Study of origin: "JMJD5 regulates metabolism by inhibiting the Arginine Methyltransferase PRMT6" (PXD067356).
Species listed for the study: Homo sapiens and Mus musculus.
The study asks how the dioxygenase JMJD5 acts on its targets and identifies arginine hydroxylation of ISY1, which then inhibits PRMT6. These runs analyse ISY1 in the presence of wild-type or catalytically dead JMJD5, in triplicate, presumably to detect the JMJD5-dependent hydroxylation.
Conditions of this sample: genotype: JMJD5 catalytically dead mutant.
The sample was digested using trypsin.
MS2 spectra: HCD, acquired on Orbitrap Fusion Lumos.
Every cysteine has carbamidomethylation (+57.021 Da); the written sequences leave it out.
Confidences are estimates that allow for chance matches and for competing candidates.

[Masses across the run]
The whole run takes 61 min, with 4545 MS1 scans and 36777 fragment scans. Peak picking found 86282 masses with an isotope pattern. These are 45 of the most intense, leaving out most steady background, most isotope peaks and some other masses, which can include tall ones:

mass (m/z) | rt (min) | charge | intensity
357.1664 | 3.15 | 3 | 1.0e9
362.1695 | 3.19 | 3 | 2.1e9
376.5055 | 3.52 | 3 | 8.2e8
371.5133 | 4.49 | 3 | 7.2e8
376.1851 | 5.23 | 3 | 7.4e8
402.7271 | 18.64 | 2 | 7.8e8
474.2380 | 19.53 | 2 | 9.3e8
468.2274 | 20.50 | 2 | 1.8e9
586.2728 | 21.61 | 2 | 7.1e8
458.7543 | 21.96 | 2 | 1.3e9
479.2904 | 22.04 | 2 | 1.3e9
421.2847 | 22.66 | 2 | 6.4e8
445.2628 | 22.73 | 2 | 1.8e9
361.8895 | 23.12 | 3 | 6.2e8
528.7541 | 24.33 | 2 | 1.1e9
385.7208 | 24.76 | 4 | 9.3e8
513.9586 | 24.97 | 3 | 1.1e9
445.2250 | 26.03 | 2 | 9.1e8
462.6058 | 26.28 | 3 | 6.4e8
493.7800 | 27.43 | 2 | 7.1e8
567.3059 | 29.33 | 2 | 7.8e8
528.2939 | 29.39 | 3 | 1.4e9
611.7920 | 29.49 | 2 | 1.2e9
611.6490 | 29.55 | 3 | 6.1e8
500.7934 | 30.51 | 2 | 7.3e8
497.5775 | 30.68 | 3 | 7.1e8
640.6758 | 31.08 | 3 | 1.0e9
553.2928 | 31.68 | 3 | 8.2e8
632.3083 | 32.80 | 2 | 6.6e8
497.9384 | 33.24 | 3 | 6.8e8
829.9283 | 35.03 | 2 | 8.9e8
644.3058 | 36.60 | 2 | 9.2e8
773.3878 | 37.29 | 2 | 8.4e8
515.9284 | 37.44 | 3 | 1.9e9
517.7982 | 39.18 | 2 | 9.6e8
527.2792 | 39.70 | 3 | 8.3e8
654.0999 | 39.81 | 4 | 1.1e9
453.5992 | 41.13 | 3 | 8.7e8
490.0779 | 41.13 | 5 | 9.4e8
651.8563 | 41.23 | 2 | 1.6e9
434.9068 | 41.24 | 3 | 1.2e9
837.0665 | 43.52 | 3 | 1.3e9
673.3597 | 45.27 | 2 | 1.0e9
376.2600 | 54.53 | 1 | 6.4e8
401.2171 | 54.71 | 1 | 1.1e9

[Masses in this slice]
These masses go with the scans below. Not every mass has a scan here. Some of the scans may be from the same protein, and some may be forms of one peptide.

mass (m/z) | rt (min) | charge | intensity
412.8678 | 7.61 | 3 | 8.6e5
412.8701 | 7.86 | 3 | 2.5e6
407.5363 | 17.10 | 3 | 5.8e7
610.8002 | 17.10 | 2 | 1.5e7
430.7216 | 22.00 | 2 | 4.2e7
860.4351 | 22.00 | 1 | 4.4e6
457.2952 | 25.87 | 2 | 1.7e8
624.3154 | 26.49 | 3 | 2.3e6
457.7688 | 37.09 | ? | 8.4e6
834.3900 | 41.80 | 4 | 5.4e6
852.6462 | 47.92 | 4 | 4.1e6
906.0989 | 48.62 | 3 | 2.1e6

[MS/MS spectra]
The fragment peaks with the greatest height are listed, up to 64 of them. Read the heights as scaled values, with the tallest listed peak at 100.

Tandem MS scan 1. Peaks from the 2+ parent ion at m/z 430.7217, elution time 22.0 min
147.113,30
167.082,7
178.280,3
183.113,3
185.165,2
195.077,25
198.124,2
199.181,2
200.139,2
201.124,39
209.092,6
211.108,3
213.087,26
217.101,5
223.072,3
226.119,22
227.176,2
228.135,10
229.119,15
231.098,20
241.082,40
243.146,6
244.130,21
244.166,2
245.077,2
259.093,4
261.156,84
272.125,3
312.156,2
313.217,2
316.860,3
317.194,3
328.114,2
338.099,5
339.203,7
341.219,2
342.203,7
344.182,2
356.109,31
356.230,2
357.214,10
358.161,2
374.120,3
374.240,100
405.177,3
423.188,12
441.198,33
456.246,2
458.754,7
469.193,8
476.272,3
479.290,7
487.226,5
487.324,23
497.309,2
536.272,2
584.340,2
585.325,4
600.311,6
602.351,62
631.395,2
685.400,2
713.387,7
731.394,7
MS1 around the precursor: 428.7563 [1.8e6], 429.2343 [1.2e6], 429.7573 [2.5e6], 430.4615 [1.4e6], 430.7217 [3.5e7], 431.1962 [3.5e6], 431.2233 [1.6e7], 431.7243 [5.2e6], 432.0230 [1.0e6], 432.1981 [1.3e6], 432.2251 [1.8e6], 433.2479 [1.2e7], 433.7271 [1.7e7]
Top candidate: EEDILNK (99%)
Labelled peaks: 147.113 y1+, 199.181 internal IL-CO, 200.139 internal LN-CO, 201.124 internal DI-CO, 227.176 internal IL, 228.135 internal LN, 229.119 internal DI, 231.098 a2+, 241.082 b2-H2O+, 243.146 y2-H2O+, 244.130 y2-NH3+, 244.166 y4++, 245.077 internal ED, 259.093 b2+, 261.156 y2+, 341.219 internal ILN, 342.203 internal DIL, 356.109 b3-H2O+, 356.230 y3-H2O+, 357.214 y3-NH3+, 358.161 internal EDI, 374.120 b3+, 374.240 y3+, 456.246 internal DILN, 469.193 b4-H2O+, 487.324 y4+, 584.340 y5-H2O+, 585.325 y5-NH3+, 602.351 y5+, 713.387 y6-H2O+, 731.394 y6+

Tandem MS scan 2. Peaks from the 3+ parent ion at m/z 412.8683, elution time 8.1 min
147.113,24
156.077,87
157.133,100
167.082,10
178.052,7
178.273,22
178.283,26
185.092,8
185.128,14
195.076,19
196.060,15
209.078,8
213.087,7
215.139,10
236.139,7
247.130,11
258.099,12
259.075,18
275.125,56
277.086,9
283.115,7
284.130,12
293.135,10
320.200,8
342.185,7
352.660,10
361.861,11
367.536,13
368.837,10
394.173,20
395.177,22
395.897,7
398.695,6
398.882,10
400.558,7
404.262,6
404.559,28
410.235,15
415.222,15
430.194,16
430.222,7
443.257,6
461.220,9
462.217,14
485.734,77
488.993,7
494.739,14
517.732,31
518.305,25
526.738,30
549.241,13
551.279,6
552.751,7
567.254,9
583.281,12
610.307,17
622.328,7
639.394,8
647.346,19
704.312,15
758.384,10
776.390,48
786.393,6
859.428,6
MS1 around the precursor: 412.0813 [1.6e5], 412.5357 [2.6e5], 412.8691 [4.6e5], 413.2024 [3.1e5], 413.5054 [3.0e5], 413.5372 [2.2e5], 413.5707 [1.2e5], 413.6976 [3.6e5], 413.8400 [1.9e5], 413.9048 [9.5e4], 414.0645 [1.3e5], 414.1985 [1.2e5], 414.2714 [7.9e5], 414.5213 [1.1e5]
Top candidate: AIEM(+15.99)EENRTK (99%)
Labelled peaks: 147.113 y1+, 157.133 a2+, 185.128 b2+, 404.262 y3+, 462.217 y7++, 494.739 y8-CH4SO++, 517.732 y8-H2O++, 518.305 y4+, 526.738 y8++, 551.279 y9-CH4SO++, 583.281 y9++, 647.346 y5+, 758.384 y6-H2O+, 776.390 y6+, 859.428 y7-CH4SO+

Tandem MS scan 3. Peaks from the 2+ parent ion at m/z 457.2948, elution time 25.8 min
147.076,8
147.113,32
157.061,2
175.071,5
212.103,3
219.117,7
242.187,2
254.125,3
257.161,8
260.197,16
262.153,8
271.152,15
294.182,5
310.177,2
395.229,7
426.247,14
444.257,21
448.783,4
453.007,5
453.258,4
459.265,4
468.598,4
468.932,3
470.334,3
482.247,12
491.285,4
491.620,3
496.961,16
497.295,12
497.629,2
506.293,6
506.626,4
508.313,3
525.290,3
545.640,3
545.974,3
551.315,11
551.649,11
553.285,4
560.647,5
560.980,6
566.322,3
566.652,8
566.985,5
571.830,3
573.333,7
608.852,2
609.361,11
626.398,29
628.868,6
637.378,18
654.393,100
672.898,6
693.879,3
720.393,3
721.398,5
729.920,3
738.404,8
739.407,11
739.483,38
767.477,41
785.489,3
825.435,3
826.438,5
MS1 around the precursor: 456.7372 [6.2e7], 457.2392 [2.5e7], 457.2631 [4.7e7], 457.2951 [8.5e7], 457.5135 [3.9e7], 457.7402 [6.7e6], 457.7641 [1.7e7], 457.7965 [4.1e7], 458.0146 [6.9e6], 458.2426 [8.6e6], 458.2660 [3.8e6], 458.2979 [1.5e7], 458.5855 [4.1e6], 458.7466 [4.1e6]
Top candidate: RSLSPLIK (85%); or other (15%)
Labelled peaks: 147.113 y1+, 242.187 y2-H2O+, 260.197 y2+, 262.153 b5-H2O++, 426.247 b4-H2O+, 444.257 b4+, 448.783 p-NH3++, 470.334 y4+, 626.398 a6+, 654.393 b6+, 739.483 a7+, 767.477 b7+
Probably mixed in: SSETLTFK, 2+, precursor 456.74. Ions: 175.071 b2+, 294.182 y2+, 395.229 y3+, 508.313 y4+, 609.361 y5+, 738.404 y6+, 825.435 y7+

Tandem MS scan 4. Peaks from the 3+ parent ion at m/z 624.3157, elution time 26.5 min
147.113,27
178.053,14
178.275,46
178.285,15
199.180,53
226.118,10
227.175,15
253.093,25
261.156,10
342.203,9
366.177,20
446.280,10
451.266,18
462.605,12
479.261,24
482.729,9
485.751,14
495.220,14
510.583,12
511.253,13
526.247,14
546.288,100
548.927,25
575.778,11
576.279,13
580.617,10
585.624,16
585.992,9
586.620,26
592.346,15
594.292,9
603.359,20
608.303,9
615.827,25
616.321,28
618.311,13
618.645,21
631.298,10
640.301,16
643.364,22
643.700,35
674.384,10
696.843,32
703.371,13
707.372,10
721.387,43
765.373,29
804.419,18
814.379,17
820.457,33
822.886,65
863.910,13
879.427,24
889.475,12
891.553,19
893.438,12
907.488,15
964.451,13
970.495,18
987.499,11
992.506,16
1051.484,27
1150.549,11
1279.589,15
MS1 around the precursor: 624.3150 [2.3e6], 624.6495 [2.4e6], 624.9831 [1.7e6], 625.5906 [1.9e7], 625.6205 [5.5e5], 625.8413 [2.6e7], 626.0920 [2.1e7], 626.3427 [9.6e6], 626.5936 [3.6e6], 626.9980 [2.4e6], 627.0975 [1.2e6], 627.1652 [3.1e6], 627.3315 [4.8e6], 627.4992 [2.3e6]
Top candidate: none found

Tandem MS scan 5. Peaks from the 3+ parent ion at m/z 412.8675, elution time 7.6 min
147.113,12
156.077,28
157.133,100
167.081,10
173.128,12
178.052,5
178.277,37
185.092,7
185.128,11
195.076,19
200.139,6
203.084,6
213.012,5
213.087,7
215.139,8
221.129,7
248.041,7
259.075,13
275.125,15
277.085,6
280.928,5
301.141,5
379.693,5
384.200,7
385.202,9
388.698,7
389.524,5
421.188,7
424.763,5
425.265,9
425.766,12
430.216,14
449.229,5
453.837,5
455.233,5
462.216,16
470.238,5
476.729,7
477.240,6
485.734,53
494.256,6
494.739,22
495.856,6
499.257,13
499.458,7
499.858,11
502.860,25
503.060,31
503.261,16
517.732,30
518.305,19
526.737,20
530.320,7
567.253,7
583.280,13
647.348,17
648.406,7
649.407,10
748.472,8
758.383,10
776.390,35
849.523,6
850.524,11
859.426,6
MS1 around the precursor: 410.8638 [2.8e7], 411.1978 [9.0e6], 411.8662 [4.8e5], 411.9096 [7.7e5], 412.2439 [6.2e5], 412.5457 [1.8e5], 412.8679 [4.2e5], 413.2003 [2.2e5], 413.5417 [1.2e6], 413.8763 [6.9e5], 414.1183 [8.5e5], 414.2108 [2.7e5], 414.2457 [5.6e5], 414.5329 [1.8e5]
Same precursor as scan 2 and at about the same time. Shared peaks include that scan's b2+, y1+, y4+, y5+, y6+, y7++, y8++ and y9++.
Top candidate: AIEM(+15.99)EENRTK (99%)
Labelled peaks: 147.113 y1+, 157.133 a2+, 185.128 b2+, 379.693 y6-H2O++, 388.698 y6++, 430.216 y7-CH4SO++, 462.216 y7++, 494.739 y8-CH4SO++, 517.732 y8-H2O++, 518.305 y4+, 526.737 y8++, 583.280 y9++, 647.348 y5+, 758.383 y6-H2O+, 776.390 y6+, 859.426 y7-CH4SO+

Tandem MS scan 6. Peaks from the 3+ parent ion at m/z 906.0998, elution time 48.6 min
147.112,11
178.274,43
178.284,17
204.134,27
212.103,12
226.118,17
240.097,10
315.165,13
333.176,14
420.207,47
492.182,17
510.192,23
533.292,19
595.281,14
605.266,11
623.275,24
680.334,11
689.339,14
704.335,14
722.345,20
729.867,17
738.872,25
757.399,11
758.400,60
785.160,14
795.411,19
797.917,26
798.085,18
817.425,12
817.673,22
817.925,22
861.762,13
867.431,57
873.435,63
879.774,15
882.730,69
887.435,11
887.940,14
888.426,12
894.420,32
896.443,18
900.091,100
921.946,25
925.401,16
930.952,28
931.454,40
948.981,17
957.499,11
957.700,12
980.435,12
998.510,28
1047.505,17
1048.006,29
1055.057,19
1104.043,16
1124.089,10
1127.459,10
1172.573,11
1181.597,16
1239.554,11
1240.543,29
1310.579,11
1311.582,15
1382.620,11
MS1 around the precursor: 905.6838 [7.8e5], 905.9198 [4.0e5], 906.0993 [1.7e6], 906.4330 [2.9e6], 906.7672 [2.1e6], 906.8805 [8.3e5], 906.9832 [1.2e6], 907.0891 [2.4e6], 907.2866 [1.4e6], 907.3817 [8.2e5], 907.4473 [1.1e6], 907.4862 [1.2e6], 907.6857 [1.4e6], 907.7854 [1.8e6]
Top candidate: EQDHLVEEVARAVLSDS(+79.97)PQLSEGK (95%)
Labelled peaks: 147.112 y1+, 204.134 y2+, 226.118 internal PQ, 240.097 b2-H2O+, 315.165 y3-H2O+, 333.176 y3+, 420.207 y4+, 492.182 b4-H2O+, 510.192 b4+, 533.292 y5+, 595.281 a5+, 605.266 b5-H2O+, 623.275 b5+, 680.334 b12-H2O++, 689.339 b12++, 704.335 b6-H2O+, 722.345 b6+, 729.867 b13-H2O++, 738.872 b13++, 758.400 y7+, 795.411 b14++, 873.435 p-H3PO4+++, 887.435 b16-H2O++, 887.940 b16-H2O++ M+1, 896.443 b16++, 900.091 p-H2O+++, 925.401 y8+, 930.952 b17-H3PO4++, 931.454 b17-H3PO4++ M+1, 948.981 y18-H3PO4++, 980.435 b8+, 998.510 y19-H3PO4++, 1047.505 y19++, 1048.006 y19++ M+1, 1055.057 y20-H3PO4++, 1104.043 y20++, 1127.459 y10+, 1172.573 y21++, 1240.543 y11+

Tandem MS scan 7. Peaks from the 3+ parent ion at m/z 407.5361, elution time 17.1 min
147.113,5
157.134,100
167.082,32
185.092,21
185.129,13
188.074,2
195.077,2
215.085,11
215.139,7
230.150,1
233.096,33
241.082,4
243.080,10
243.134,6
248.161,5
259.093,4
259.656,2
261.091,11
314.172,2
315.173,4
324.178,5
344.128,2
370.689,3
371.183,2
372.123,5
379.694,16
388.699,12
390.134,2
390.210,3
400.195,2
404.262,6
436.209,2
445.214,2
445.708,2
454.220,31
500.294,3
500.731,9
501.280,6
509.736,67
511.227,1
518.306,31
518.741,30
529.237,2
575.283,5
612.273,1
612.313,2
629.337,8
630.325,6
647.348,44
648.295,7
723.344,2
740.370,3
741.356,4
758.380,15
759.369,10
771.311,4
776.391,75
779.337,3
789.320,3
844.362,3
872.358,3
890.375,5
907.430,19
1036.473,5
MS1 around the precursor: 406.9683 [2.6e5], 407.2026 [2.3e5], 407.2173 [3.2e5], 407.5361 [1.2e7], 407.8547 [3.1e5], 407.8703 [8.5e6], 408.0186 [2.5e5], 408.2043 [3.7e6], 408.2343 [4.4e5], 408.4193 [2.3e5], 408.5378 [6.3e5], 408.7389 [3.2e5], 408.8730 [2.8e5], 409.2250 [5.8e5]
Relative to scan 5, this peptide measures about 15.99 Da lighter. Recurring here: scan 5's b2+, y1+, y4+, y5+, y6+ and y6++. Moved by the same mass, divided by the ion's charge: scan 5's y7++ to 454.220, y8++ to 518.741, y9++ to 575.283.
Top candidate: AIEMEENRTK (99%)
Labelled peaks: 147.113 y1+, 157.134 a2+, 185.129 b2+, 215.139 internal IE-CO, 230.150 y2-H2O+, 233.096 internal EM-CO, 241.082 internal EE-H2O, 243.080 internal EM-H2O, 243.134 internal IE, 248.161 y2+, 259.093 internal EE, 259.656 y4++, 261.091 internal EM, 314.172 b3+, 315.173 y5-H2O++, 324.178 y5++, 372.123 internal EME-H2O, 379.694 y6-H2O++, 388.699 y6++, 390.134 internal EME, 400.195 internal ENR, 404.262 y3+, 445.214 b4+, 445.708 y7-NH3++, 454.220 y7++, 500.294 y4-H2O+, 501.280 y4-NH3+, 509.736 y8-H2O++, 518.306 y4+, 518.741 y8++, 529.237 b9-NH3++, 575.283 y9++, 629.337 y5-H2O+, 630.325 y5-NH3+, 647.348 y5+, 758.380 y6-H2O+, 759.369 y6-NH3+, 776.391 y6+, 907.430 y7+, 1036.473 y8+

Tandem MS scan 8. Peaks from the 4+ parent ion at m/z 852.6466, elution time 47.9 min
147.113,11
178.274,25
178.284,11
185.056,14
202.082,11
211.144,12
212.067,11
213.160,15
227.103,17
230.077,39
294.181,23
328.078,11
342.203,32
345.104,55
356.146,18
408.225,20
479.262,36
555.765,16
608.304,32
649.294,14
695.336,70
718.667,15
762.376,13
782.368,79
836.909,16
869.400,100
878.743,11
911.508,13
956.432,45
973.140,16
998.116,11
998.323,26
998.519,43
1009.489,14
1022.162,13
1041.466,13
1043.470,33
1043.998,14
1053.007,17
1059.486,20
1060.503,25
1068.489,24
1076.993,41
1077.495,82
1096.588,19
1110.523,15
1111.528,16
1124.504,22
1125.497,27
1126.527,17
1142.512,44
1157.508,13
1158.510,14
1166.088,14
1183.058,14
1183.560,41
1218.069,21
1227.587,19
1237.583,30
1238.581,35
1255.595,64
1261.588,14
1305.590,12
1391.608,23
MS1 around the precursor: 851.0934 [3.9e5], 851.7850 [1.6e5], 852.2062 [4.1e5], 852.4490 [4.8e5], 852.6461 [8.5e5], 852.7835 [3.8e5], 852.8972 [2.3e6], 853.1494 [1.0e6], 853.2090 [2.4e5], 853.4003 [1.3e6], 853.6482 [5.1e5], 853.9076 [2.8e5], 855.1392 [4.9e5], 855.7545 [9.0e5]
Top candidate: DNDFGILHETLPEEVGHLSFNSSSSSEANFK (99%)
Labelled peaks: 147.113 y1+, 202.082 a2+, 211.144 internal LP, 212.067 b2-H2O+, 227.103 internal PE, 230.077 b2+, 294.181 y2+, 328.078 b3-NH3+, 345.104 b3+, 356.146 internal PEE, 408.225 y3+, 479.262 y4+, 608.304 y5+, 649.294 internal PEEVGH, 695.336 y6+, 782.368 y7+, 869.400 y8+, 956.432 y9+, 1041.466 b9+, 1043.470 y10+, 1043.998 b19-NH3++, 1068.489 y20-NH3++, 1076.993 y20++, 1077.495 y20++ M+1, 1124.504 b10-H2O+, 1142.512 b10+, 1157.508 y11+, 1158.510 y11+ M+1, 1183.058 b21++, 1218.069 b22-NH3++, 1237.583 b11-H2O+, 1238.581 b11-NH3+, 1255.595 b11+, 1261.588 b23-NH3++, 1391.608 y13+

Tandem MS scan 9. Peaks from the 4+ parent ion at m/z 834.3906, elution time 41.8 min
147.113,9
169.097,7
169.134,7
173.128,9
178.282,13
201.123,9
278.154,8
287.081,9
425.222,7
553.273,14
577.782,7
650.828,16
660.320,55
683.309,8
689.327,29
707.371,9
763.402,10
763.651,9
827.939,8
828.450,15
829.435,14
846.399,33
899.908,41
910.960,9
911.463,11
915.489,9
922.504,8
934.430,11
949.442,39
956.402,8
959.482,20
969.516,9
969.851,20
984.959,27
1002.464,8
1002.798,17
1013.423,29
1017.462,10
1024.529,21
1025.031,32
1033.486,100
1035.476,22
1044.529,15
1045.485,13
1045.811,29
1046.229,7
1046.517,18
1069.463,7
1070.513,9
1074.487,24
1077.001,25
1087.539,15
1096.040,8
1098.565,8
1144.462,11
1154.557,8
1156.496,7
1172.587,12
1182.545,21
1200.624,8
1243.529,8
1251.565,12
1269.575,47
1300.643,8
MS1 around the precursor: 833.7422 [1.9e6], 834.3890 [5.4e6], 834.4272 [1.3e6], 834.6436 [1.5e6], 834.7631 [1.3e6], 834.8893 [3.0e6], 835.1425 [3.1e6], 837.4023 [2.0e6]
Top candidate: LSETSRMETFSPAVGNRIDVMGGSEEEFMK (99%)
Labelled peaks: 147.113 y1+, 169.097 internal PA, 173.128 a2+, 201.123 b2+, 278.154 y2+, 425.222 y3+, 683.309 y5+, 689.327 y19+++, 899.908 y16++, 934.430 b8+, 949.442 y17++, 956.402 y8+, 984.959 y18++, 1002.464 y27+++, 1002.798 y27+++ M+1, 1013.423 y9+, 1017.462 b9-H2O+, 1033.486 y19++, 1035.476 b9+, 1045.485 y28+++, 1045.811 y28+++ M+1, 1046.517 b19++, 1074.487 y29+++, 1077.001 y20++, 1087.539 b20-NH3++, 1096.040 b20++, 1144.462 y10+, 1154.557 a10+, 1182.545 b10+, 1243.529 y11+, 1251.565 b11-H2O+, 1269.575 b11+

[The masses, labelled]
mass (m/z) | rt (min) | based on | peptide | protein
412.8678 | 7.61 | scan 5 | AIEM(+15.99)EENRTK | HAUS6
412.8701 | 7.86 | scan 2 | AIEM(+15.99)EENRTK | HAUS6
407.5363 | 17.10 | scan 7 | AIEMEENRTK | HAUS6
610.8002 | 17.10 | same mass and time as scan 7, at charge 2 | AIEMEENRTK | HAUS6
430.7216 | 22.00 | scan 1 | EEDILNK | HAUS6 (or a close relative)
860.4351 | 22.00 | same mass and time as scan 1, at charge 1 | EEDILNK | HAUS6 (or a close relative)
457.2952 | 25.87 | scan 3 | RSLSPLIK | HAUS6
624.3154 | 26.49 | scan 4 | unassigned | -
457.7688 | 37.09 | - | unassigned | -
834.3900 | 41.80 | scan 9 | LSETSRMETFSPAVGNRIDVMGGSEEEFMK | HAUS6
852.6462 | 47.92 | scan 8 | DNDFGILHETLPEEVGHLSFNSSSSSEANFK | HAUS6
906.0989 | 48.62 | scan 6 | EQDHLVEEVARAVLSDS(+79.97)PQLSEGK | HAUS6

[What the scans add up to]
- Scans 1, 2, 3, 5, 6, 7, 8 and 9: 6 peptides of HAUS augmin-like complex subunit 6 (HAUS6, Q7Z4H7). These scans cover residues 536-559, 599-608, 705-734, 770-800, 905-912 and 936-942 of its 955 residues. 1 of the peptides could also come from a close relative.